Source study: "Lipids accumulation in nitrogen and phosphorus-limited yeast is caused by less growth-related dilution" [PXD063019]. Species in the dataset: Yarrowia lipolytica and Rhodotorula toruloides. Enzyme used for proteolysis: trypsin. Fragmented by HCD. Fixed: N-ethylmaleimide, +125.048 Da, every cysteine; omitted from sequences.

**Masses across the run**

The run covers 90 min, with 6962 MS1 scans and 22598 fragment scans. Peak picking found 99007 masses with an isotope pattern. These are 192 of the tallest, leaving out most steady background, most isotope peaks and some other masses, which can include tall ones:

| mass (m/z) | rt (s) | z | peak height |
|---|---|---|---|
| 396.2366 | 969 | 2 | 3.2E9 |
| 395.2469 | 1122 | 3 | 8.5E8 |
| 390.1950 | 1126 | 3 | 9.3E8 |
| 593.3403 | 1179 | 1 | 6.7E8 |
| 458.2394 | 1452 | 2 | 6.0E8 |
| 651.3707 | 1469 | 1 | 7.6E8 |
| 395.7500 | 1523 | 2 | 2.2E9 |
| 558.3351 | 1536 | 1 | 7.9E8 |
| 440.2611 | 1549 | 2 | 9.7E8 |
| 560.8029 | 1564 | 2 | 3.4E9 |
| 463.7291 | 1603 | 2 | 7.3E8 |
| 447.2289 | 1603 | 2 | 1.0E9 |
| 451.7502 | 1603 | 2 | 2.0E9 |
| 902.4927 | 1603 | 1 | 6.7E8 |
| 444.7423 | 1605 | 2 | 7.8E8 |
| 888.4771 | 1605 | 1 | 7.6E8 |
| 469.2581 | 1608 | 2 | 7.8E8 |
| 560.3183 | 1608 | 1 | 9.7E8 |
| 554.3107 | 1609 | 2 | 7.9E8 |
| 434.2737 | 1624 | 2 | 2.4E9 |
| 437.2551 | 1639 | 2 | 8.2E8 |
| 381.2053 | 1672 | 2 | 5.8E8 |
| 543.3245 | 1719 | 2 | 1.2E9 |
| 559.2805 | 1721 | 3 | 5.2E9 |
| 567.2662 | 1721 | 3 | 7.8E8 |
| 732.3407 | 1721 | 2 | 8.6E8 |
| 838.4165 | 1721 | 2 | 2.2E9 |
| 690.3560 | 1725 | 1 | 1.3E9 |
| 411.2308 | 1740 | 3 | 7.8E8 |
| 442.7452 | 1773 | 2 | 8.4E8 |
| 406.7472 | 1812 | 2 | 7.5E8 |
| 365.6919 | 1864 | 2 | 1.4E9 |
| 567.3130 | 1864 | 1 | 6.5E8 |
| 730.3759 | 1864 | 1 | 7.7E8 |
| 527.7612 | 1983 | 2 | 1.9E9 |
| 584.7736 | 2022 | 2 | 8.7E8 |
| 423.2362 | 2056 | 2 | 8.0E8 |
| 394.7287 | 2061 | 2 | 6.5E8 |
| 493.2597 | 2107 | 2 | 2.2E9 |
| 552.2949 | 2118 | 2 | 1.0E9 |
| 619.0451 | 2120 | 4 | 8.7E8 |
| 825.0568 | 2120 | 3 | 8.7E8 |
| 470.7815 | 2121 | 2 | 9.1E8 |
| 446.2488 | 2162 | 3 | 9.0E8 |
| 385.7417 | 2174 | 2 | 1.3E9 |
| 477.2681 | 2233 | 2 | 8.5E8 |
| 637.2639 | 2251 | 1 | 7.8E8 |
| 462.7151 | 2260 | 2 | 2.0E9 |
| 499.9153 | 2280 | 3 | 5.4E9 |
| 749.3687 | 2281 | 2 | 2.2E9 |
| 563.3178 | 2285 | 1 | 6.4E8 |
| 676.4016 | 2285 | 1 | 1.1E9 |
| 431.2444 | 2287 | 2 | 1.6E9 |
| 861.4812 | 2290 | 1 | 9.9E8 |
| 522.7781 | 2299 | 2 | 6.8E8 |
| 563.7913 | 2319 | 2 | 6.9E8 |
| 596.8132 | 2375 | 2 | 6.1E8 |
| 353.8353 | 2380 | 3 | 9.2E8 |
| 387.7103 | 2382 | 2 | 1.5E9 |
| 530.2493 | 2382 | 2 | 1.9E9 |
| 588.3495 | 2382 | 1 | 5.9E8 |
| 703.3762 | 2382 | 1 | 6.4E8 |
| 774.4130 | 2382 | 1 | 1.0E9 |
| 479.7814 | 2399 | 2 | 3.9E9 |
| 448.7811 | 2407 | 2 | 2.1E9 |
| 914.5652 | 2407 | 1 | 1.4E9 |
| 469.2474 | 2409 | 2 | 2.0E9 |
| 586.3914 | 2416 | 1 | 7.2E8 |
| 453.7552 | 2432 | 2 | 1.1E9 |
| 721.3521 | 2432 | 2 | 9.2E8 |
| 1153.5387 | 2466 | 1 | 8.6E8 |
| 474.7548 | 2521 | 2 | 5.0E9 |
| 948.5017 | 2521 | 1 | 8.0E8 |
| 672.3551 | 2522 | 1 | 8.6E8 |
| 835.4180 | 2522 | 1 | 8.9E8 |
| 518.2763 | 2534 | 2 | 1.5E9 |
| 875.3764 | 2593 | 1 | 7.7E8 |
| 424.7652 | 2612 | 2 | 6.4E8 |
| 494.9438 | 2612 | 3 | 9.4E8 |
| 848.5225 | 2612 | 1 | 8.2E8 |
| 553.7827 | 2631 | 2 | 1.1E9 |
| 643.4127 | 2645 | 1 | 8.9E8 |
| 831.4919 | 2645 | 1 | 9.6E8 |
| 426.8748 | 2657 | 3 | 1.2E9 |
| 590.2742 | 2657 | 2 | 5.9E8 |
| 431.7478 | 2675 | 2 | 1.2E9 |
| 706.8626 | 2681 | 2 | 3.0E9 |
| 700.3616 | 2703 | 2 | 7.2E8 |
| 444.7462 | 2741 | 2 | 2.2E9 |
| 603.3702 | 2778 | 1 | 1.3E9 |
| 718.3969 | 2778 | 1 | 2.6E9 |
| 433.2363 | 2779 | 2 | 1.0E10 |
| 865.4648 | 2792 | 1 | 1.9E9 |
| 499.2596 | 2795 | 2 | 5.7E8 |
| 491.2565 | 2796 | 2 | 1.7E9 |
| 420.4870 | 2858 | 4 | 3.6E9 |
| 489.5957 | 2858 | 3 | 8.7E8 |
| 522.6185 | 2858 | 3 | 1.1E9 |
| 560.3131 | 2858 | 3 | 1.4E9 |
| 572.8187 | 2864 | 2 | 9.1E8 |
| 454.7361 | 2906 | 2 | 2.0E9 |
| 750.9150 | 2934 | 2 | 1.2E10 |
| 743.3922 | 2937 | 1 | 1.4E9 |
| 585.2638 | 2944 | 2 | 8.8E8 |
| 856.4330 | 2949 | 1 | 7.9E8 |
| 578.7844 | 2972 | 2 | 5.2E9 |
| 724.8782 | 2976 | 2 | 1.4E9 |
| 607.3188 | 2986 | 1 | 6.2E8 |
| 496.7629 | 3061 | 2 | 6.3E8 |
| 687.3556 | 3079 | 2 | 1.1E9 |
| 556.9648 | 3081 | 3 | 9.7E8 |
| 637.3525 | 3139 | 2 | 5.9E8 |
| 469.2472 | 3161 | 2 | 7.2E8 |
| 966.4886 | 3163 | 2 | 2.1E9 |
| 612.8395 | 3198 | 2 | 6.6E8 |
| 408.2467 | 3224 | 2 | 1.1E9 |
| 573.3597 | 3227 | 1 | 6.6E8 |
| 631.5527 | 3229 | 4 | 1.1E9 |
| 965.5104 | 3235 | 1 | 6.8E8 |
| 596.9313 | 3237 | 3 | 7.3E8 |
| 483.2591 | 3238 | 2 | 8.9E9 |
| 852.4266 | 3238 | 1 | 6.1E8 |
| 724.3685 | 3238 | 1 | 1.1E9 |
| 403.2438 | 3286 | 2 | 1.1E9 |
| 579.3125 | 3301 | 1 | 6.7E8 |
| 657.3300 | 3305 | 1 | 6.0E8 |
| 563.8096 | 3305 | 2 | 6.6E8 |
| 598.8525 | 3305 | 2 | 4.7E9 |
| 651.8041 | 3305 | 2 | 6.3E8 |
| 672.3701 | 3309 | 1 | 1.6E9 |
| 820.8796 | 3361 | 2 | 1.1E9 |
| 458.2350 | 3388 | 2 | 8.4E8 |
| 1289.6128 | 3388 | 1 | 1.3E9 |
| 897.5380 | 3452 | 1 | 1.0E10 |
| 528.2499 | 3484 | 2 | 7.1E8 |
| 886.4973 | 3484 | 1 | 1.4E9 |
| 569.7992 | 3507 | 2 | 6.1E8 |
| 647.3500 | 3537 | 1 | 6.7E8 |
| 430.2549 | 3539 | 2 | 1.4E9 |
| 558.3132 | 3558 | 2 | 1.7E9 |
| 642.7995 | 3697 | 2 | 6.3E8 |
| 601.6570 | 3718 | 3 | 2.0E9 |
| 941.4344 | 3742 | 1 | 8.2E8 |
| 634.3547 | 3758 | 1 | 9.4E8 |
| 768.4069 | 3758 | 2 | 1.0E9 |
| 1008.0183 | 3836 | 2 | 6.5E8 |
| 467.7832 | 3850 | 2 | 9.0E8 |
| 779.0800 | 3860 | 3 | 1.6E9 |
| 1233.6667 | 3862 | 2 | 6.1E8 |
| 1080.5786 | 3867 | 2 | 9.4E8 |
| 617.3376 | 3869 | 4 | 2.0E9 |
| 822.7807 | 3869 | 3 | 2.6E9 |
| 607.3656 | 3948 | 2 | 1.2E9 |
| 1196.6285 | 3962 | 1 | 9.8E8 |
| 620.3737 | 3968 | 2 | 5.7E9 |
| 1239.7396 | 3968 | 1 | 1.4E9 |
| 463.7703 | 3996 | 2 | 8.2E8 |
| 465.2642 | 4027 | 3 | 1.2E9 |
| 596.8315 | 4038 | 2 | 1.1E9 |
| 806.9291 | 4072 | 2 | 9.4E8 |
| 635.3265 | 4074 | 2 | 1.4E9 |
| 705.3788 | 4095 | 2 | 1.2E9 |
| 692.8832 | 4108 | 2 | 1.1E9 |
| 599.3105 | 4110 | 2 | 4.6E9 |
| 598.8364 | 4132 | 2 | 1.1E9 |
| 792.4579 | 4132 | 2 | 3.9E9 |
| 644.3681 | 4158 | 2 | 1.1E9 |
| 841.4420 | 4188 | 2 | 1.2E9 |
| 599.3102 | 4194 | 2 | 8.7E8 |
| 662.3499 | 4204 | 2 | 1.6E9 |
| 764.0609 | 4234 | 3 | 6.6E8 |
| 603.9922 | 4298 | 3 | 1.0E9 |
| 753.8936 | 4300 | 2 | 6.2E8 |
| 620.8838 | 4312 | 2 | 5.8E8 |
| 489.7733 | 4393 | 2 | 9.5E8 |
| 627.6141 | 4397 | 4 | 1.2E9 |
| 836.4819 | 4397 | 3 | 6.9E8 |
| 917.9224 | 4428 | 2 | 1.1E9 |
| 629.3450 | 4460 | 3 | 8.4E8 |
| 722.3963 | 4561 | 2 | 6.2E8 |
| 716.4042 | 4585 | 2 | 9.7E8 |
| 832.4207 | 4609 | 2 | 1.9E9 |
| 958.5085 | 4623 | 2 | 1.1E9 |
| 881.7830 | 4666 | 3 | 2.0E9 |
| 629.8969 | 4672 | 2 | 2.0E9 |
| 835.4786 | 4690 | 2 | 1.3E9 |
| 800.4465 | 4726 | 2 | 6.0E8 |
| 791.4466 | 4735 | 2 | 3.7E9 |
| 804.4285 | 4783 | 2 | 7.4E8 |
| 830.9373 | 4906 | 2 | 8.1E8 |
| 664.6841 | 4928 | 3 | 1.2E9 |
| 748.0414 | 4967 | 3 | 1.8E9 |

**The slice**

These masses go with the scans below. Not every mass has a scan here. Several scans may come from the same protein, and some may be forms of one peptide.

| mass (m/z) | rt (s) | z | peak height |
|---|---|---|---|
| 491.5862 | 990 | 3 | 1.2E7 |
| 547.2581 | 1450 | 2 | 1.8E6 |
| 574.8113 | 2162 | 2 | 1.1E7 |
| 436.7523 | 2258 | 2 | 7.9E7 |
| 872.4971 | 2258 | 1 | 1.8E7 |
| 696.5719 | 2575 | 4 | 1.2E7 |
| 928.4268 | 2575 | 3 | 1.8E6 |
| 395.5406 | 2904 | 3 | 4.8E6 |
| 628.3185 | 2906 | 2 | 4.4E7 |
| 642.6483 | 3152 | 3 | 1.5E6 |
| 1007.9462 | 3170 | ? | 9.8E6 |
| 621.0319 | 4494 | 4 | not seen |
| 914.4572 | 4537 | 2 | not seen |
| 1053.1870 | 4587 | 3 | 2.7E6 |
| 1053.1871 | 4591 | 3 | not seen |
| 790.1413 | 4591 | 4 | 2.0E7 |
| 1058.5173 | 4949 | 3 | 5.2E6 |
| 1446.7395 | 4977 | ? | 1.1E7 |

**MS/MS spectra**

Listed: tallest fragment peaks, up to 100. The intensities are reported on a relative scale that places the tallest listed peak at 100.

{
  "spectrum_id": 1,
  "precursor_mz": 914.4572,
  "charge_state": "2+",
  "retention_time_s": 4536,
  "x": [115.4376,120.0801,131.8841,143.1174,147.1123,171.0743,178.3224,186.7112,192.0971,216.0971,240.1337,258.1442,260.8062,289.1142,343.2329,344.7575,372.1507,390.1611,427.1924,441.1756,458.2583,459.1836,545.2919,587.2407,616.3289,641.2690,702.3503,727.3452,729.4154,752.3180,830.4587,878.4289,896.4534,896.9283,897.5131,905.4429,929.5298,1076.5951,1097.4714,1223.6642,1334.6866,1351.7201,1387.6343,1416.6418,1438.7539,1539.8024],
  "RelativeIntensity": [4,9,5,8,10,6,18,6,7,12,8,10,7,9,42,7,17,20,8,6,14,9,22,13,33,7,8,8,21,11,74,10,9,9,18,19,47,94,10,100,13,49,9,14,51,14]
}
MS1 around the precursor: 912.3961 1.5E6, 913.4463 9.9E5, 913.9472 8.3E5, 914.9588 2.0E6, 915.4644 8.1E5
Identified fragments:
120.0801 F immonium
147.1123 y1
216.0971 int(NT)
289.1142 b3
343.2329 y3
372.1507 b4-H2O
390.1611 b4
458.2583 y4
459.1836 b5-H2O
545.2919 y5
587.2407 b6-H2O
616.3289 y6
729.4154 y7
752.3180 b7
830.4587 y8
929.5298 y9
1076.5951 y10
1223.6642 y11
1334.6866 y12-NH3
1351.7201 y12
1438.7539 y13
1539.8024 y14
Leading candidate: SSNTSQFFVTLASDPVK (99%)
From: peptidylprolyl isomerase (AAT19DRAFT_15952, A0A2T0A5A3)

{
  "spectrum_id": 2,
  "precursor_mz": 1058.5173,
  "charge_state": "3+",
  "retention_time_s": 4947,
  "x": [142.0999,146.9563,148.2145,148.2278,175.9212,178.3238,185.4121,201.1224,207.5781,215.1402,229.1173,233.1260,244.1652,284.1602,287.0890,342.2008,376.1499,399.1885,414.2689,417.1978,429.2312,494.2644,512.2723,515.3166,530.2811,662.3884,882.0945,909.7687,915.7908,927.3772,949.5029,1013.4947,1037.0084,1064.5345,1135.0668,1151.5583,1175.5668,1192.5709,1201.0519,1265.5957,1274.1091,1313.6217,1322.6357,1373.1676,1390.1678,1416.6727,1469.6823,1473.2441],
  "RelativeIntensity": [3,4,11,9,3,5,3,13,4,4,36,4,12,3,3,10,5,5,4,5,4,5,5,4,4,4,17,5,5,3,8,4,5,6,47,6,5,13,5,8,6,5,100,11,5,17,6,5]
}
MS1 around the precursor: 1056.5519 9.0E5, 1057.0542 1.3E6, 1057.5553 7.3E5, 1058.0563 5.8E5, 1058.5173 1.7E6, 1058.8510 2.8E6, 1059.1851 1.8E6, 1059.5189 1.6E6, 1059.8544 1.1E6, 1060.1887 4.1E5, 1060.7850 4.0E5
Identified fragments:
201.1224 a2
215.1402 int(LT)
229.1173 b2
244.1652 y2
342.2008 b3
376.1499 int(PYD)
414.2689 y4
429.2312 b4
512.2723 b5-H2O
515.3166 y5
530.2811 b5
662.3884 y6
949.5029 y9
1037.0084 y19^2+
1064.5345 y10
1135.0668 y21^2+
1151.5583 y11
1192.5709 y22^2+
1265.5957 y12
1274.1091 y23^2+
1313.6217 y24-H2O^2+
1322.6357 y24^2+
1373.1676 y25^2+
1416.6727 y26^2+
1469.6823 y14
Leading candidate: VEISTPYDPVHLTH[Oxidation]VGFNSDTGEFTGLPK (35%) / VEISTPYDPVH[Oxidation]LTHVGFNSDTGEFTGLPK (35%) / none of these (30%)
These differ only in where the modification sits.
From: non-specific serine/threonine protein kinase (FGENESH: predicted gene_1.793, A0A0K3C8I6), if the peptide is right

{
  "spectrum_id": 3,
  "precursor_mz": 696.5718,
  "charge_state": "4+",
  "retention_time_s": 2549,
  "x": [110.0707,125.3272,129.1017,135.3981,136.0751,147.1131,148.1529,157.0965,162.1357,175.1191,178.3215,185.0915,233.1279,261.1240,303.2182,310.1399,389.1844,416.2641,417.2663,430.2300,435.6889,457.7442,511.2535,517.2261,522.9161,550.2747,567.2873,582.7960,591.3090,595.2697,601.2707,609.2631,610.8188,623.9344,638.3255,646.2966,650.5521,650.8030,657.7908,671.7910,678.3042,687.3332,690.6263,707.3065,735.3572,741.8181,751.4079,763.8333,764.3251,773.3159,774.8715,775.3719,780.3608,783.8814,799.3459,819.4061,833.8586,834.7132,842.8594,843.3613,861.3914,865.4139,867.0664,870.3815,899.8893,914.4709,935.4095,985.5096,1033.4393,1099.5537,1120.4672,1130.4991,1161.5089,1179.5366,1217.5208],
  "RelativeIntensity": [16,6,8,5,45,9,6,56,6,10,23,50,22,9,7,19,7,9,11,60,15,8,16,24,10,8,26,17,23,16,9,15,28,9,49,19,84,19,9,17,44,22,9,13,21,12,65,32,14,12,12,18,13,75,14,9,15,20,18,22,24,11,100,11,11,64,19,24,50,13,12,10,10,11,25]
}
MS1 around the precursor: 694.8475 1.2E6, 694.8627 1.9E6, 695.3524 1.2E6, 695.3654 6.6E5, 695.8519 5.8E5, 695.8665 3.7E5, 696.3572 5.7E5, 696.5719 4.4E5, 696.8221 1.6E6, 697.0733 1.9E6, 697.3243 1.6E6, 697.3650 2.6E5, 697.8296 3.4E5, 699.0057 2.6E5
Identified fragments:
110.0707 H immonium
129.1017 y1-H2O
136.0751 Y immonium
147.1131 y1
157.0965 a2
185.0915 b2
233.1279 int(PY-CO)
261.1240 int(PY)
310.1399 int(PPD)
389.1844 int(PYGA)
430.2300 y4
457.7442 y8^2+
522.9161 y15^3+
550.2747 y10^2+
567.2873 y5
609.2631 b11^2+
638.3255 y6
650.5521 y24^4+
650.8030 y24^4+ 13C
657.7908 b12^2+
735.3572 y14^2+
751.4079 y7
763.8333 b14^2+
774.8715 y15-H2O^2+
775.3719 y15-NH3^2+
780.3608 y22^3+
783.8814 y15^2+
799.3459 b15^2+
833.8586 b16-H2O^2+
834.7132 y23^3+
842.8594 b16^2+
843.3613 b16^2+ 13C
865.4139 y16^2+
867.0664 y24^3+
899.8893 b17^2+
914.4709 y8
935.4095 b18^2+
985.5096 y9
1099.5537 y10
1161.5089 y22-NH3^2+
1217.5208 b11
Leading candidate: PSPYGATQHDYPPDASNAYLAHPGEK (99%)
From: glucan 1,3-beta-glucosidase (FGENESH: predicted gene_6.116, A0A0K3CEI8)

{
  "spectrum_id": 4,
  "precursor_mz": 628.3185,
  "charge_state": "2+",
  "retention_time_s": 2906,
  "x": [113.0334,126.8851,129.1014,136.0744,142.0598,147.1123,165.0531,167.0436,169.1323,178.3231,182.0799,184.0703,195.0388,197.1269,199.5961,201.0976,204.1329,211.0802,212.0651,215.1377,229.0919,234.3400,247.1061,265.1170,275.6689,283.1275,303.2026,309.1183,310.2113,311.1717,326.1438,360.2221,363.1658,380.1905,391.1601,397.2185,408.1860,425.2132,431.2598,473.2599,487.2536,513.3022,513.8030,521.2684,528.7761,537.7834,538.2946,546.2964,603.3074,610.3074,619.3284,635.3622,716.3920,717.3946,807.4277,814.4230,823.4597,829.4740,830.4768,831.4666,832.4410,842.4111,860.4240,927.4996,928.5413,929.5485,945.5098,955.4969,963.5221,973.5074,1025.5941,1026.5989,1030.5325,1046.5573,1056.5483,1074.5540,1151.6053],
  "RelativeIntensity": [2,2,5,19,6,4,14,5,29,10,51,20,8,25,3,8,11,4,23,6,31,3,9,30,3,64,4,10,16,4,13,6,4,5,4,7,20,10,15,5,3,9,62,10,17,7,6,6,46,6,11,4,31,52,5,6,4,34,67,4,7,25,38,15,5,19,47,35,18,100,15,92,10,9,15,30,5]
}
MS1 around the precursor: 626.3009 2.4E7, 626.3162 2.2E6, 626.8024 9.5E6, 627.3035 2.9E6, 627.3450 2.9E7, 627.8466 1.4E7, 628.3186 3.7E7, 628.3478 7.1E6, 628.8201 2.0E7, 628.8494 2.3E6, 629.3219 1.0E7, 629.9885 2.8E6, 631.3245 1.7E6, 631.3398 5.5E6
Identified fragments:
136.0744 Y immonium
182.0799 y1
265.1170 a2
283.1275 y2
473.2599 y9-H2O^2+
487.2536 b9^2+
528.7761 b10-H2O^2+
537.7834 b10^2+
807.4277 y7
842.4111 b8-H2O
860.4240 b8
945.5098 y9-H2O
955.4969 b9-H2O
963.5221 y9
973.5074 b9
1046.5573 a10
1056.5483 b10-H2O
1074.5540 b10
Leading candidate: EYGVRPSAITY (99%)
From: BY PROTMAP: gi|472582581|gb|EMS20259.1| pentatricopeptide repeat protein [Rhodosporidium toruloides NP11] (FGENESH: predicted gene_5.372, A0A0K3CIC4)

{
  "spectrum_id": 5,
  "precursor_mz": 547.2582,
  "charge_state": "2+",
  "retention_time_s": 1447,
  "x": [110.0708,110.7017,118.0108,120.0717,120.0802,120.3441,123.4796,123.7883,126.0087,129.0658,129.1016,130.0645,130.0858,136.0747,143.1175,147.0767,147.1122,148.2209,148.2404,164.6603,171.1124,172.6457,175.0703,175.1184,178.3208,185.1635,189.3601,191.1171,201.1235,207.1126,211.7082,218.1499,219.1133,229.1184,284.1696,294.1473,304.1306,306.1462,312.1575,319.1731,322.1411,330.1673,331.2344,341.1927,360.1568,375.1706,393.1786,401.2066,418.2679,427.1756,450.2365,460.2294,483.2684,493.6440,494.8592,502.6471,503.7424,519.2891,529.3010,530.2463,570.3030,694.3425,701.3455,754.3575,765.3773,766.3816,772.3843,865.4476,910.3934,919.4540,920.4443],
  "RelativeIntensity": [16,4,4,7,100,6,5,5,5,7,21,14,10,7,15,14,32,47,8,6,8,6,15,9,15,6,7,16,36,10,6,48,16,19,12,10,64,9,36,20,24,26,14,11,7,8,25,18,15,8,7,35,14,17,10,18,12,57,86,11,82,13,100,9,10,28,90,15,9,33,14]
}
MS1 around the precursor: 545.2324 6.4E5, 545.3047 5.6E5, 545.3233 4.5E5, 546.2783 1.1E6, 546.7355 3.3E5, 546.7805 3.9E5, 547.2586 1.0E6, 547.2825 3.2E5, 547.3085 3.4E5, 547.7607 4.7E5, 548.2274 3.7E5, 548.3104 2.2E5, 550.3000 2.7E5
Identified fragments:
110.0708 H immonium
120.0802 F immonium
129.0658 int(AG)
129.1016 y1-H2O
130.0858 y1-NH3
147.0767 a2
147.1122 y1
175.0703 b2
191.1171 int(FA-CO)
219.1133 int(FA)
284.1696 y2
294.1473 a3
304.1306 b3-H2O
306.1462 int(SFA)
322.1411 b3
341.1927 y3
375.1706 b4-H2O
393.1786 b4
460.2294 y9^2+
483.2684 y5
503.7424 y10^2+
570.3030 y6
701.3455 y7
754.3575 y8-H2O
772.3843 y8
919.4540 y9
Leading candidate: SSFAMSAAGHK (99%)
From: glucan 1,3-beta-glucosidase (FGENESH: predicted gene_6.116, A0A0K3CEI8)

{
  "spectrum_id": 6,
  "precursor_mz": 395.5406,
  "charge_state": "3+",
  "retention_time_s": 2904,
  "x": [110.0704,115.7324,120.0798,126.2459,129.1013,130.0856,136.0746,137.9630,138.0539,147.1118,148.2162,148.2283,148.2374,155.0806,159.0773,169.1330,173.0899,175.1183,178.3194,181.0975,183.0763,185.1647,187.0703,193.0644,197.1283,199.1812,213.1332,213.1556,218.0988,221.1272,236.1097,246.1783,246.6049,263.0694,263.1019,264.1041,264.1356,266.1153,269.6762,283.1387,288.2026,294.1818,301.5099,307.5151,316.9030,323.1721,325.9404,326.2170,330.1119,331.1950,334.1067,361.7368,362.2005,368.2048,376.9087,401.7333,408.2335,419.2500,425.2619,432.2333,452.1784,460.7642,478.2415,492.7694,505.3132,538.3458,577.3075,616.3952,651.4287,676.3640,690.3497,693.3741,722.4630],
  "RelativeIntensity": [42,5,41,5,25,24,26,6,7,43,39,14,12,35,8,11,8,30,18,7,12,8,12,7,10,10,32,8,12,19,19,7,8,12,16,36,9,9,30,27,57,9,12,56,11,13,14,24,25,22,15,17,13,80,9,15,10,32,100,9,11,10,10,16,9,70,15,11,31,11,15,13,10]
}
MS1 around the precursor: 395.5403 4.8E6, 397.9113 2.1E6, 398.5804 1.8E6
Identified fragments:
110.0704 H immonium
173.0899 a2
175.1183 y1
183.0763 b2-H2O
213.1332 y3^2+
269.6762 y4^2+
288.2026 y2
326.2170 y5^2+
330.1119 b3-H2O
334.1067 int(AM[Oxidation]D)
361.7368 y6^2+
408.2335 y3-NH3
419.2500 y7^2+
425.2619 y3
492.7694 y8^2+
538.3458 y4
651.4287 y5
722.4630 y6
Leading candidate: EAM[Oxidation]DALLHLR (99%)
From: BY PROTMAP: gi|472582581|gb|EMS20259.1| pentatricopeptide repeat protein [Rhodosporidium toruloides NP11] (FGENESH: predicted gene_5.372, A0A0K3CIC4)

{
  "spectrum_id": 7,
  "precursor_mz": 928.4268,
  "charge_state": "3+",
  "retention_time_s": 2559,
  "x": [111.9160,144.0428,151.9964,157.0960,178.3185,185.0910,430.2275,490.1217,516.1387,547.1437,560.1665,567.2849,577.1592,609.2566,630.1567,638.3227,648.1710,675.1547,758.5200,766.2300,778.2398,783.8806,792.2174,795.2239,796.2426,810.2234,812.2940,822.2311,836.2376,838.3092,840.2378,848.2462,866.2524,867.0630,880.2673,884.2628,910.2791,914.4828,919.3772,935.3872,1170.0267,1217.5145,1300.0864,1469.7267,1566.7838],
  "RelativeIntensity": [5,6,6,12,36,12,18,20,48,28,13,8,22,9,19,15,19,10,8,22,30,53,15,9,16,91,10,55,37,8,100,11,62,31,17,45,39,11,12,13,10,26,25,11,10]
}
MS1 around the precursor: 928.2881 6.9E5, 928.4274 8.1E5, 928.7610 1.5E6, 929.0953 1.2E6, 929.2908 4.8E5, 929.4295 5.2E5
Same neutral mass as scan 3, in a different charge state and at about the same time. The peaks in common include that scan's b11, b11^2+, y4, y5, y6, y8, y15^2+ and y24^3+.
Identified fragments:
157.0960 a2
185.0910 b2
430.2275 y4
567.2849 y5
609.2566 b11^2+
638.3227 y6
783.8806 y15^2+
867.0630 y24^3+
914.4828 y8
935.3872 b18^2+
1170.0267 y22^2+
1217.5145 b11
1300.0864 y24^2+
1469.7267 y14
1566.7838 y15
Leading candidate: PSPYGATQHDYPPDASNAYLAHPGEK (90%)
From: glucan 1,3-beta-glucosidase (FGENESH: predicted gene_6.116, A0A0K3CEI8)

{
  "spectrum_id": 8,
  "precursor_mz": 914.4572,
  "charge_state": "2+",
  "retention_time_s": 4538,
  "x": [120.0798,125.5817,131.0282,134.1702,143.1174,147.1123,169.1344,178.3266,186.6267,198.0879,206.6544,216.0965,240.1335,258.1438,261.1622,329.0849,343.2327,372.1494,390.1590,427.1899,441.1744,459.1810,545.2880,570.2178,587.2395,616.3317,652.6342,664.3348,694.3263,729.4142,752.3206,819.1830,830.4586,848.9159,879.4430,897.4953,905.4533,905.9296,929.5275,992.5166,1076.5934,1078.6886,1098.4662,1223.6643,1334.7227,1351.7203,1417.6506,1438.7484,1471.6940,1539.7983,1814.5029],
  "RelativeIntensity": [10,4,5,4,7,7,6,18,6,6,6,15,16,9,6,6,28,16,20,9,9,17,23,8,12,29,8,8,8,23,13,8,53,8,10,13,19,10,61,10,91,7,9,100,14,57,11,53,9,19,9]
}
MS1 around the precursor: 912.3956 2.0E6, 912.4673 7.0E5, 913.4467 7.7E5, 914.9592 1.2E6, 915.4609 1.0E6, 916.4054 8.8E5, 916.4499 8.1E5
Same precursor as scan 1 and at about the same time. Recurring here: that scan's y7, y8, y9, y10, y11, y12, y13 and y14.
Identified fragments:
120.0798 F immonium
147.1123 y1
198.0879 int(NT-H2O)
216.0965 int(NT)
343.2327 y3
372.1494 b4-H2O
390.1590 b4
459.1810 b5-H2O
545.2880 y5
587.2395 b6-H2O
616.3317 y6
729.4142 y7
752.3206 b7
830.4586 y8
905.4533 prec-H2O^2+
929.5275 y9
1076.5934 y10
1223.6643 y11
1351.7203 y12
1438.7484 y13
1539.7983 y14
Leading candidate: SSNTSQFFVTLASDPVK (99%)
From: peptidylprolyl isomerase (AAT19DRAFT_15952, A0A2T0A5A3)

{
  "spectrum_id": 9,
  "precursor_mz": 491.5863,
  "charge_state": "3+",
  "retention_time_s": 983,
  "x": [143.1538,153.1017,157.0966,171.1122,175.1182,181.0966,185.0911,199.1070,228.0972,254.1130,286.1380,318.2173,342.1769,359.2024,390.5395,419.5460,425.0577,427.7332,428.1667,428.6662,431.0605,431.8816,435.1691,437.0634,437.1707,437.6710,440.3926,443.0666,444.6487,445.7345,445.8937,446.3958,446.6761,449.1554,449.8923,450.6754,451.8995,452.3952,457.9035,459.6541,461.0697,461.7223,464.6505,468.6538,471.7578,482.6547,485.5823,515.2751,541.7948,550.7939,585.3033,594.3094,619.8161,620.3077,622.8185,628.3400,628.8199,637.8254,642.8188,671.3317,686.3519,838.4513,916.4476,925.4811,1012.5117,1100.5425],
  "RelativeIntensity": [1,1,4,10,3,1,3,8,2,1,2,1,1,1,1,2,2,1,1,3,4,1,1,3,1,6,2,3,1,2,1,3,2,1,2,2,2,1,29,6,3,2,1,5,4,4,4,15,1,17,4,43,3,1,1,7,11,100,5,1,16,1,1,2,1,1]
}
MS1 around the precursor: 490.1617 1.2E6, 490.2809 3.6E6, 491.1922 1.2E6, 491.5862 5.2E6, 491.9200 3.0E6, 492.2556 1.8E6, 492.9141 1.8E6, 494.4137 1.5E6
Identified fragments:
157.0966 int(PS-CO)
171.1122 a2
175.1182 y1
181.0966 b2-H2O
185.0911 int(PS)
199.1070 b2
286.1380 b3
342.1769 y3-NH3
359.2024 y3
457.9035 y14^3+
471.7578 y9^2+
485.5823 prec-H2O^3+
515.2751 y10^2+
550.7939 y11^2+
585.3033 y12-H2O^2+
594.3094 y12^2+
628.3400 y6
628.8199 y13-H2O^2+
637.8254 y13^2+
686.3519 y14^2+
838.4513 y8-NH3
925.4811 y9-NH3
1012.5117 y10-NH3
Leading candidate: TPSSASSARPTAPSR (99%)
From: BY PROTMAP: gi|472584386|gb|EMS21980.1| mRNA binding post-transcriptional regulator (Csx1) [Rhodosporidium toruloides NP11] gi|647395277|emb|CDR36570.1| RHTO0S02e03928g1_1 [Rhodosporidium toruloides] (FGENESH: predicted gene_8.385, A0A0K3CG20)

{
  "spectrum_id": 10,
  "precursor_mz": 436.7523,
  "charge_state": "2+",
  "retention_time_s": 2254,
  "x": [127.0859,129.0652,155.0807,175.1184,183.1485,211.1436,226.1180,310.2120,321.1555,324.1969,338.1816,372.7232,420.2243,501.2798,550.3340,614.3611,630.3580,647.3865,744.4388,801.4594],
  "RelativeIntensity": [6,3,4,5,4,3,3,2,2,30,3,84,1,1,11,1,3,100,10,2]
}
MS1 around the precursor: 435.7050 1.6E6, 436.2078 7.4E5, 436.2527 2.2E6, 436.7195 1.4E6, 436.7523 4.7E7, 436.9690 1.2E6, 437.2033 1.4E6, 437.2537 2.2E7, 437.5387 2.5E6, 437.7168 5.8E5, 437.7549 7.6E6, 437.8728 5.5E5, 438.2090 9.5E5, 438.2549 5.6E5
Identified fragments:
127.0859 int(GP-CO)
129.0652 b2
155.0807 int(GP)
175.1184 y1
183.1485 int(PI-CO)
211.1436 int(PI)
226.1180 b3
310.2120 int(PIV)
321.1555 y2-NH3
324.1969 y5^2+
338.1816 y2
372.7232 y6^2+
420.2243 y3-NH3
550.3340 y4
630.3580 y5-NH3
647.3865 y5
744.4388 y6
801.4594 y7
Leading candidate: AGPPIVYR (99%)
From: DNA-directed RNA polymerases I and III subunit RPAC1 (FGENESH: predicted gene_13.171, A0A0K3CPU6)

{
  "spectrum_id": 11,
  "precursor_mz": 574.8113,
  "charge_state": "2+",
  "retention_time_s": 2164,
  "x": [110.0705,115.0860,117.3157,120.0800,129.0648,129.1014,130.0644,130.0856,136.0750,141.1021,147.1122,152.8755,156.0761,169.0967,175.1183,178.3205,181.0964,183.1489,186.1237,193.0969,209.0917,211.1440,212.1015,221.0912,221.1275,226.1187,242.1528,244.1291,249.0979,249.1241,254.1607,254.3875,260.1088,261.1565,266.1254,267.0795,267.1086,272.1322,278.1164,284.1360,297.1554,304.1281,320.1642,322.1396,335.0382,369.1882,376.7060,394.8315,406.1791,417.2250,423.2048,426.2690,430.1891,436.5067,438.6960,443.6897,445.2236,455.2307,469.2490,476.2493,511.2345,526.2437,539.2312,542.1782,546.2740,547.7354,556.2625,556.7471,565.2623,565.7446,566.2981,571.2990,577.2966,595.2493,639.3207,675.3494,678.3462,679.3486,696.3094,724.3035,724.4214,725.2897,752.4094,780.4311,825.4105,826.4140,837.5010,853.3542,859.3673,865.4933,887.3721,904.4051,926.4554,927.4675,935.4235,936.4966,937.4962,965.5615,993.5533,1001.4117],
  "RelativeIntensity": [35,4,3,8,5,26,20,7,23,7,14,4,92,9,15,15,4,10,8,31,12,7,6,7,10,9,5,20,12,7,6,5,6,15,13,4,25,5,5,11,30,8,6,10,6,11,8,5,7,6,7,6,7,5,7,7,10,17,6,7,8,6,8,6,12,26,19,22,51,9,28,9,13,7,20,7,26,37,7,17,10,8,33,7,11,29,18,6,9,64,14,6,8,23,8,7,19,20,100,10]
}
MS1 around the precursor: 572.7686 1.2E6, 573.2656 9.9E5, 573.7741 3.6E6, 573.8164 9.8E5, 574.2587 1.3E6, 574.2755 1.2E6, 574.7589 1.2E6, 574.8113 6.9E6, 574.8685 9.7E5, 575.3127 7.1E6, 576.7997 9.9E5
Identified fragments:
110.0705 H immonium
156.0761 y1
254.1607 b2
266.1254 y2-H2O
267.1086 y2-NH3
284.1360 y2
320.1642 b6^2+
369.1882 b3
376.7060 b7^2+
423.2048 b4-NH3
426.2690 int(AQLL)
566.2981 prec-NH3^2+
639.3207 b6
752.4094 b7
780.4311 y7
865.4933 b8
993.5533 b9
Leading candidate: RPDAAQLLQH (98%)
From: non-specific serine/threonine protein kinase (FGENESH: predicted gene_1.793, A0A0K3C8I6)

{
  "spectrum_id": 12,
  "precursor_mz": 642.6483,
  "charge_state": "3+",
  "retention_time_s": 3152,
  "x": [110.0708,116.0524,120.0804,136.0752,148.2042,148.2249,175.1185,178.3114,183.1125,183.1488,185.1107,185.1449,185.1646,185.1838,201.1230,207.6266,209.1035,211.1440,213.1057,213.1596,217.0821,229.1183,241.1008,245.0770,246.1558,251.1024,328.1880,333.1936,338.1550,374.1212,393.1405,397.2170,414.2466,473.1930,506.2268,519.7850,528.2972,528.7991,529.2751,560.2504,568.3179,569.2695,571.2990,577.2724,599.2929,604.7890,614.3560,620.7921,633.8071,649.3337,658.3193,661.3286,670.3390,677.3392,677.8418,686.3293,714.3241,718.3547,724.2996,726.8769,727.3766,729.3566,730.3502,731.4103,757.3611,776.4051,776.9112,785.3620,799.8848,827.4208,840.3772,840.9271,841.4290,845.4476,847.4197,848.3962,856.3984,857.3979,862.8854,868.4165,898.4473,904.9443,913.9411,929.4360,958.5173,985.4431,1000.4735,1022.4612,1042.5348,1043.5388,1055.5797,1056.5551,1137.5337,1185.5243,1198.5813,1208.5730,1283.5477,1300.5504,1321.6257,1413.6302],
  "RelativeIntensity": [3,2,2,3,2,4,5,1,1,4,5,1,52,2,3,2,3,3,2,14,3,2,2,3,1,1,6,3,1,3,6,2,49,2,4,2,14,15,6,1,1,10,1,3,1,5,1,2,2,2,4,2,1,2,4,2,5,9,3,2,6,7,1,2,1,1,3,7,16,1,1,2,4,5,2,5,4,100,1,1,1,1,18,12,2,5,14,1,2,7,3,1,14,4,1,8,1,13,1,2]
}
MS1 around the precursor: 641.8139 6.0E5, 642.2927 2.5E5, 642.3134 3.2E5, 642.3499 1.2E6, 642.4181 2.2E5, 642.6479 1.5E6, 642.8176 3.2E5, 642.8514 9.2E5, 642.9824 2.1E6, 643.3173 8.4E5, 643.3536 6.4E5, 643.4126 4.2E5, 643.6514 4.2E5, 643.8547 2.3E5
Identified fragments:
110.0708 H immonium
136.0752 Y immonium
175.1185 y1
185.1646 a2
201.1230 int(ID-CO)
207.6266 y4^2+
209.1035 int(AH)
213.1596 b2
217.0821 int(ED-CO)
229.1183 int(ID)
245.0770 int(ED)
246.1558 y2
328.1880 b3
393.1405 int(DYN)
397.2170 y4-NH3
414.2466 y4
506.2268 int(IDYN)
529.2751 y5
569.2695 y11^2+
604.7890 y12^2+
658.3193 y6
661.3286 y13^2+
718.3547 y14^2+
729.3566 y7
799.8848 y15^2+
848.3962 y16-H2O^2+
857.3979 y16^2+
904.9443 y17-H2O^2+
913.9411 y17^2+
929.4360 y9
1000.4735 y10
1137.5337 y11
1208.5730 y12
Leading candidate: VIDYNLAHAAEAEDPAAR (99%)
From: BY PROTMAP: gi|472582581|gb|EMS20259.1| pentatricopeptide repeat protein [Rhodosporidium toruloides NP11] (FGENESH: predicted gene_5.372, A0A0K3CIC4)

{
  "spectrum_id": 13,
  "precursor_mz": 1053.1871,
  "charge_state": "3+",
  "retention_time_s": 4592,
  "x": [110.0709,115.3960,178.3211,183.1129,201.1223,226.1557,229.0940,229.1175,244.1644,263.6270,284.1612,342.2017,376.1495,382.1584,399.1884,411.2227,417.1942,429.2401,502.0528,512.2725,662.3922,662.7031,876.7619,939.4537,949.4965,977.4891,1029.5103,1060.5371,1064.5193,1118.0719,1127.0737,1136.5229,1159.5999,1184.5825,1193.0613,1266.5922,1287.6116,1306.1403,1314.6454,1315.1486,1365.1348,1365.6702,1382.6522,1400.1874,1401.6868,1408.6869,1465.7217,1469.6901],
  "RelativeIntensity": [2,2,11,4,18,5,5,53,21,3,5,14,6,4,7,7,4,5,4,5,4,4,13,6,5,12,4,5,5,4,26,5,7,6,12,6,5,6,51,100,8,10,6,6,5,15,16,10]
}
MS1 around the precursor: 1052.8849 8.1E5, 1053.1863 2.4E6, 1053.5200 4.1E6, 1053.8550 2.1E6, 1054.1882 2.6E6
Identified fragments:
110.0709 H immonium
201.1223 a2
226.1557 y2-H2O
229.1175 b2
244.1644 y2
342.2017 b3
376.1495 int(PYD)
411.2227 b4-H2O
429.2401 b4
512.2725 b5-H2O
662.3922 y6
939.4537 y26^3+
949.4965 y9
1064.5193 y10
1118.0719 y21-H2O^2+
1127.0737 y21^2+
1184.5825 y22^2+
1306.1403 y24-NH3^2+
1314.6454 y24^2+
1315.1486 y24^2+ 13C
1400.1874 y26-NH3^2+
1408.6869 y26^2+
1469.6901 y14
Leading candidate: VEISTPYDPVHLTHVGFNSDTGEFTGLPK (90%)
From: non-specific serine/threonine protein kinase (FGENESH: predicted gene_1.793, A0A0K3C8I6)

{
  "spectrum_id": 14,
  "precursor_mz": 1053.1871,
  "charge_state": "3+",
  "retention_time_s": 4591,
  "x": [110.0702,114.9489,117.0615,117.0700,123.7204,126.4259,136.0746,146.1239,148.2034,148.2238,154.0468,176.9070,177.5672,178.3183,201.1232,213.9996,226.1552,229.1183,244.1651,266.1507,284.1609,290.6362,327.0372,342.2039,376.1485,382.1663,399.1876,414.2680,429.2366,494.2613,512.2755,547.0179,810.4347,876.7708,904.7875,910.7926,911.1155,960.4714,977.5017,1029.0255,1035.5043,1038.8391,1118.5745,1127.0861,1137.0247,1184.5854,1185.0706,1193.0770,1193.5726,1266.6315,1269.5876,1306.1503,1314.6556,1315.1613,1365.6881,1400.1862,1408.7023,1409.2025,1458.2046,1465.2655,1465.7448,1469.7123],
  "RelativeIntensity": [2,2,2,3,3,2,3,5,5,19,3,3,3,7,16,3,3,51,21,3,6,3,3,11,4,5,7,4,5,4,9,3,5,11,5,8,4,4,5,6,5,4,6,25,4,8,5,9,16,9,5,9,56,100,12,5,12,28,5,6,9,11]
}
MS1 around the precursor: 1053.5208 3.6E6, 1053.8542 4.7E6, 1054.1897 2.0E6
The same precursor as scan 13 and at about the same time. The peaks in common include that scan's b3, b4, y2, y14, y21^2+, y22^2+, y24^2+ and y26^2+.
Identified fragments:
110.0702 H immonium
136.0746 Y immonium
201.1232 a2
226.1552 y2-H2O
229.1183 b2
244.1651 y2
342.2039 b3
414.2680 y4
429.2366 b4
512.2755 b5-H2O
960.4714 y18^2+
1029.0255 y19^2+
1118.5745 y21-NH3^2+
1127.0861 y21^2+
1184.5854 y22^2+
1306.1503 y24-NH3^2+
1314.6556 y24^2+
1315.1613 y24^2+ 13C
1400.1862 y26-NH3^2+
1408.7023 y26^2+
1409.2025 y26^2+ 13C
1469.7123 y14
Leading candidate: VEISTPYDPVHLTHVGFNSDTGEFTGLPK (90%)
From: non-specific serine/threonine protein kinase (FGENESH: predicted gene_1.793, A0A0K3C8I6)

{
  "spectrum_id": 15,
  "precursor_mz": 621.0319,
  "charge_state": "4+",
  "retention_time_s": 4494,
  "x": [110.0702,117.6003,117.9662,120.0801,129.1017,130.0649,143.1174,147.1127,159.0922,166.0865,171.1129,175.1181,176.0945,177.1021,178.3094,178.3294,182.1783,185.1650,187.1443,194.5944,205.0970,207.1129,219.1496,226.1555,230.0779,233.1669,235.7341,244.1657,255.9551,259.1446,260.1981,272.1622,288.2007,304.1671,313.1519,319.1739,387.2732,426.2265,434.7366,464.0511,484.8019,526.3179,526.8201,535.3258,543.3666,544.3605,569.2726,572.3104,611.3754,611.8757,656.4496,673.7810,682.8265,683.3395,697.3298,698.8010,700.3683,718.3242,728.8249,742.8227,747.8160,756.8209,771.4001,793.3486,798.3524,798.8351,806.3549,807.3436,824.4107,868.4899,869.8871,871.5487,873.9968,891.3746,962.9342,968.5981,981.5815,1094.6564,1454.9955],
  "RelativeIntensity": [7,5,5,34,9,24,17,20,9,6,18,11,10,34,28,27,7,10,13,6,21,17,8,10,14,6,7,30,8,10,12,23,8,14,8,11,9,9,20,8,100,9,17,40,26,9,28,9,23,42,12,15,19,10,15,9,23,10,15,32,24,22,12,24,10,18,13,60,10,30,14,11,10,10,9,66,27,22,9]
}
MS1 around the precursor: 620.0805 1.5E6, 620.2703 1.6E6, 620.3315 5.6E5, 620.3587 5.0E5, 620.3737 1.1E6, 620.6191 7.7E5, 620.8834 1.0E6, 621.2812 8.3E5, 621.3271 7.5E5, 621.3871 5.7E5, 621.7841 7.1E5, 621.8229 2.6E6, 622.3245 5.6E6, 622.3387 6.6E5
Identified fragments: -
Leading candidate: no confident match

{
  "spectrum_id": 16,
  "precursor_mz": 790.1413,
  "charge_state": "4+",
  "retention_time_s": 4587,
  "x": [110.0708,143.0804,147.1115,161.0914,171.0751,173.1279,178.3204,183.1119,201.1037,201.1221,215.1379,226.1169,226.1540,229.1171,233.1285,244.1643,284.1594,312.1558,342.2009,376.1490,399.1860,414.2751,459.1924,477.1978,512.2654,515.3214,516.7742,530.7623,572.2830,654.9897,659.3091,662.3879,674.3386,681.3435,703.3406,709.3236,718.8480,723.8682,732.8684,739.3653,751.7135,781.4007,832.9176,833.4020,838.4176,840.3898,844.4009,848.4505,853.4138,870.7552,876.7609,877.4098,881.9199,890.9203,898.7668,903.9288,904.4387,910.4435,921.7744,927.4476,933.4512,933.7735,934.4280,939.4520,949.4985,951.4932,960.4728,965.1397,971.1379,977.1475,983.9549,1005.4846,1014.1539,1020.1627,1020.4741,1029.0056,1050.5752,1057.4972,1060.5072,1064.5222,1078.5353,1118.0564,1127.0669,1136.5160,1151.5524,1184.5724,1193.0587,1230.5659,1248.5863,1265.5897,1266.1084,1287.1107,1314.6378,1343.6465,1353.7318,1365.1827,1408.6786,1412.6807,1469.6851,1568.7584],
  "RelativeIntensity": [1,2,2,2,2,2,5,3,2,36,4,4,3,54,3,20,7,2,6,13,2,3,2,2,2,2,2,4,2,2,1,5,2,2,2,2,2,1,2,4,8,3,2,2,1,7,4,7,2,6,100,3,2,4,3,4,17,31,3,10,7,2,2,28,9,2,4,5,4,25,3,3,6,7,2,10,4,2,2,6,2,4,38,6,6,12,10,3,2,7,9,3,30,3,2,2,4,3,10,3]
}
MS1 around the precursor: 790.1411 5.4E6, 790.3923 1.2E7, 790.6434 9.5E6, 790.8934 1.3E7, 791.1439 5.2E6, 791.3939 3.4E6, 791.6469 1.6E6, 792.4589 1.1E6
The same neutral mass as scan 13, at another charge and at about the same time. Shared peaks include scan 13's y9, y10, y14, y21^2+, y22^2+, y24^2+, y26^2+ and y26^3+.
Identified fragments:
110.0708 H immonium
147.1115 y1
201.1221 a2
215.1379 int(LT)
226.1540 y2-H2O
229.1171 b2
244.1643 y2
312.1558 int(DPV)
342.2009 b3
376.1490 int(PYD)
414.2751 y4
477.1978 int(TPYD)
512.2654 b5-H2O
515.3214 y5
662.3879 y6
709.3236 int(PYDPVH)
751.7135 y21^3+
844.4009 y23^3+
848.4505 y8
853.4138 y16^2+
876.7609 y24^3+
903.9288 y17^2+
910.4435 y25^3+
934.4280 b26^3+
939.4520 y26^3+
949.4985 y9
960.4728 y18^2+
977.1475 y27^3+
1020.1627 y28^3+
1029.0056 y19^2+
1064.5222 y10
1078.5353 y20^2+
1118.0564 y21-H2O^2+
1127.0669 y21^2+
1151.5524 y11
1184.5724 y22^2+
1248.5863 b23^2+
1265.5897 y12
1266.1084 y23^2+
1314.6378 y24^2+
1408.6786 y26^2+
1412.6807 y13
1469.6851 y14
1568.7584 y15
Leading candidate: VEISTPYDPVHLTHVGFNSDTGEFTGLPK (99%)
From: non-specific serine/threonine protein kinase (FGENESH: predicted gene_1.793, A0A0K3C8I6)

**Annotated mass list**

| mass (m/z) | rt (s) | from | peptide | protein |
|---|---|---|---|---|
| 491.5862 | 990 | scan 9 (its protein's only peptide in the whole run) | TPSSASSARPTAPSR | BY PROTMAP: gi|472584386|gb|EMS21980.1| mRNA binding post-transcriptional regulator (Csx1) [Rhodosporidium toruloides NP11] gi|647395277|emb|CDR36570.1| RHTO0S02e03928g1_1 [Rhodosporidium toruloides] (A0A0K3CG20) (rests on one peptide) |
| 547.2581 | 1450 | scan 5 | SSFAMSAAGHK | glucan 1,3-beta-glucosidase (A0A0K3CEI8) |
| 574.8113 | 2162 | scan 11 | RPDAAQLLQH | non-specific serine/threonine protein kinase (A0A0K3C8I6) |
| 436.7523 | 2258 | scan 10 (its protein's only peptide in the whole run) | AGPPIVYR | DNA-directed RNA polymerases I and III subunit RPAC1 (A0A0K3CPU6) (rests on one peptide) |
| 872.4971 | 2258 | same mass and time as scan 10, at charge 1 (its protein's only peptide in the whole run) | AGPPIVYR | DNA-directed RNA polymerases I and III subunit RPAC1 (A0A0K3CPU6) (rests on one peptide) |
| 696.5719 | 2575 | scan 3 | PSPYGATQHDYPPDASNAYLAHPGEK | glucan 1,3-beta-glucosidase (A0A0K3CEI8) |
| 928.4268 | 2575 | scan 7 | PSPYGATQHDYPPDASNAYLAHPGEK | glucan 1,3-beta-glucosidase (A0A0K3CEI8) |
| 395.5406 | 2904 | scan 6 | EAM[Oxidation]DALLHLR | BY PROTMAP: gi|472582581|gb|EMS20259.1| pentatricopeptide repeat protein [Rhodosporidium toruloides NP11] (A0A0K3CIC4) |
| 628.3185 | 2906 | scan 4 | EYGVRPSAITY | BY PROTMAP: gi|472582581|gb|EMS20259.1| pentatricopeptide repeat protein [Rhodosporidium toruloides NP11] (A0A0K3CIC4) |
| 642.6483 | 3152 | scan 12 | VIDYNLAHAAEAEDPAAR | BY PROTMAP: gi|472582581|gb|EMS20259.1| pentatricopeptide repeat protein [Rhodosporidium toruloides NP11] (A0A0K3CIC4) |
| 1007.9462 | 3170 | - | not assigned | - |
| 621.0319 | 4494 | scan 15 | not assigned | - |
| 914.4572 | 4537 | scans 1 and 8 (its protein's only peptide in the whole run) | SSNTSQFFVTLASDPVK | peptidylprolyl isomerase (A0A2T0A5A3) (rests on one peptide) |
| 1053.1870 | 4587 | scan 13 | VEISTPYDPVHLTHVGFNSDTGEFTGLPK | non-specific serine/threonine protein kinase (A0A0K3C8I6) |
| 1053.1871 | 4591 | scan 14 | VEISTPYDPVHLTHVGFNSDTGEFTGLPK | non-specific serine/threonine protein kinase (A0A0K3C8I6) |
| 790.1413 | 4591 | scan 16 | VEISTPYDPVHLTHVGFNSDTGEFTGLPK | non-specific serine/threonine protein kinase (A0A0K3C8I6) |
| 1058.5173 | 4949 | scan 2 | VEISTPYDPVHLTH[Oxidation]VGFNSDTGEFTGLPK (only a guess) | non-specific serine/threonine protein kinase (A0A0K3C8I6), if the peptide is right |
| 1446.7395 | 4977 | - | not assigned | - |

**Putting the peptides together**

- Scans 3, 5 and 7: 2 peptides of glucan 1,3-beta-glucosidase (FGENESH: predicted gene_6.116, A0A0K3CEI8). These scans cover residues 2-27 and 32-42 of its 595 residues.
- Scans 4, 6 and 12: 3 peptides of BY PROTMAP: gi|472582581|gb|EMS20259.1| pentatricopeptide repeat protein [Rhodosporidium toruloides NP11] (FGENESH: predicted gene_5.372, A0A0K3CIC4). These scans cover residues 452-461, 797-814 and 1339-1349 of its 1658 residues.
- Scans 11, 13, 14 and 16: 2 peptides of non-specific serine/threonine protein kinase (FGENESH: predicted gene_1.793, A0A0K3C8I6). These scans cover residues 494-522 and 1033-1042 of its 1069 residues. Scan 2 may belong here too.